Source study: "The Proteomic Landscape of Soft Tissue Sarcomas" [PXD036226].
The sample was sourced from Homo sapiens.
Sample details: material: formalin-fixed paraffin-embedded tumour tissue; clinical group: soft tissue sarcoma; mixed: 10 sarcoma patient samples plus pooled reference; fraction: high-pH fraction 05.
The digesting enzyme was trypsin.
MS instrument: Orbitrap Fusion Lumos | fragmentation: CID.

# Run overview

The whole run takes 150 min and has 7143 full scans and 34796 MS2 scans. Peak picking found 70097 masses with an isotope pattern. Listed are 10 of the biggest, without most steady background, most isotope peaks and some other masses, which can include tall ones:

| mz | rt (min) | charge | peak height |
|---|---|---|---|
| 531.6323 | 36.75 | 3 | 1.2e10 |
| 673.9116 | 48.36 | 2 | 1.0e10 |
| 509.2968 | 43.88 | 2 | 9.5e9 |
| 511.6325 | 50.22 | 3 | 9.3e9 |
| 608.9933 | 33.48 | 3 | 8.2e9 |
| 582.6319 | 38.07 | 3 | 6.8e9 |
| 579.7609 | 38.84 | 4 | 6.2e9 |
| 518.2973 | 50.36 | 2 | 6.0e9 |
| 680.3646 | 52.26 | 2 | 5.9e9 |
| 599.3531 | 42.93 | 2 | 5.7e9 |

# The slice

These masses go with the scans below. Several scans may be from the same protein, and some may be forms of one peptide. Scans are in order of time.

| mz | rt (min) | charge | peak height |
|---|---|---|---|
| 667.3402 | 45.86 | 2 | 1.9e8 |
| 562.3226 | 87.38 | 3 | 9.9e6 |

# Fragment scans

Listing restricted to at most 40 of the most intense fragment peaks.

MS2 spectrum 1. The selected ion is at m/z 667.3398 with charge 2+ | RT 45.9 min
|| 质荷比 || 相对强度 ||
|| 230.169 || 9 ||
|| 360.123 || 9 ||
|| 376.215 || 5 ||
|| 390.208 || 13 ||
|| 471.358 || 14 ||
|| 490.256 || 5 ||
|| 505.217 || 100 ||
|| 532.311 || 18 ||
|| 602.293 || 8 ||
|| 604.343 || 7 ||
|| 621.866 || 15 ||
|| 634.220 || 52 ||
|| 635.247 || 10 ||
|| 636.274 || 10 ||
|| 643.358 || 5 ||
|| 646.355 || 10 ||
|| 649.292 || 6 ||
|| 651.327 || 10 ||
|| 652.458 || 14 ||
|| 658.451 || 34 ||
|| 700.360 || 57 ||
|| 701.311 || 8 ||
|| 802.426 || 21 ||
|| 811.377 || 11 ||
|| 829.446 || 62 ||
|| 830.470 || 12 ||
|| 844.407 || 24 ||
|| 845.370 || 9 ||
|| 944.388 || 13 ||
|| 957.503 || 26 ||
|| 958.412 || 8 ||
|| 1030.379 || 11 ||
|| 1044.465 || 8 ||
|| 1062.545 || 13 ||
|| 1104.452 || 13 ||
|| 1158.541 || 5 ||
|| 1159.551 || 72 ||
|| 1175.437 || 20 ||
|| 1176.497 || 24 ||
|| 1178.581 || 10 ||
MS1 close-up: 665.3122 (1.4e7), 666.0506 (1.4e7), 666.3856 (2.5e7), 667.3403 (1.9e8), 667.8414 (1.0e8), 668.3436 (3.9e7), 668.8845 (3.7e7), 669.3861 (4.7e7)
What it could be: {"[TMT6plex]-C[Carbamidomethyl]DEPILSN[Deamidated]R": "95%"}
Source protein: Phosphatidylethanolamine-binding protein 1 (PEBP1, P30086)
Fragment matches: [(230.17, "intact tag"), (390.21, "b1"), (490.26, "y4"), (505.22, "b2"), (829.45, "y7"), (844.41, "b5"), (957.50, "b6"), (1159.55, "b8")]

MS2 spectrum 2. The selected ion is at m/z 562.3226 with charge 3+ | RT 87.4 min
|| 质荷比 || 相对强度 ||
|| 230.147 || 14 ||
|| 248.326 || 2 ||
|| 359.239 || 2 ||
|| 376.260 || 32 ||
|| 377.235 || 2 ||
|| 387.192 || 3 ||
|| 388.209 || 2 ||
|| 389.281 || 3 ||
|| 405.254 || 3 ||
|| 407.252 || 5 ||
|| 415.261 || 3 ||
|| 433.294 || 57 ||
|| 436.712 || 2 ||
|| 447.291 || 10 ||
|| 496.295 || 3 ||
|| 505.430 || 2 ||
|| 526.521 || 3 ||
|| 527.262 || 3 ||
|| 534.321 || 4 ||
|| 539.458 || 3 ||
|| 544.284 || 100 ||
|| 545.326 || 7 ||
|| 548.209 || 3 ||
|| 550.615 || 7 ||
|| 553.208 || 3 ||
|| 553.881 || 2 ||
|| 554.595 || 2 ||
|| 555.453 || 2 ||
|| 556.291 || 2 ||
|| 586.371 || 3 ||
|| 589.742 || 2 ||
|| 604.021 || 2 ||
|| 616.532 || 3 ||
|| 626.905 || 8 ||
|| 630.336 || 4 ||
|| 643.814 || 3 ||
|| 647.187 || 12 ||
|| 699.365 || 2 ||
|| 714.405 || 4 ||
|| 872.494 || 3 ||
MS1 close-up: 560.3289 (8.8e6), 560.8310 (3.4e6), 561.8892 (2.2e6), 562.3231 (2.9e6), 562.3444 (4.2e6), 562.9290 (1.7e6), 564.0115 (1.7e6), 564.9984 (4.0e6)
What it could be: {"[TMT6plex]-TMPALEVFAHALR": "90%"}
Source protein: Heat shock 70 kDa protein 12B (HSPA12B, Q96MM6)
Fragment matches: [(359.24, "y3"), (407.25, "y7 2+"), (496.30, "y4"), (630.34, "b4"), (699.37, "b11 2+"), (714.41, "y6"), (872.49, "b6")]

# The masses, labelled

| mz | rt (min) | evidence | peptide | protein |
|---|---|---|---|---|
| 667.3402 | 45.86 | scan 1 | [TMT6plex]-C[Carbamidomethyl]DEPILSN[Deamidated]R | PEBP1 |
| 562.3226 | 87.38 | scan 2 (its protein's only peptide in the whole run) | [TMT6plex]-TMPALEVFAHALR | HSPA12B (rests on one peptide) |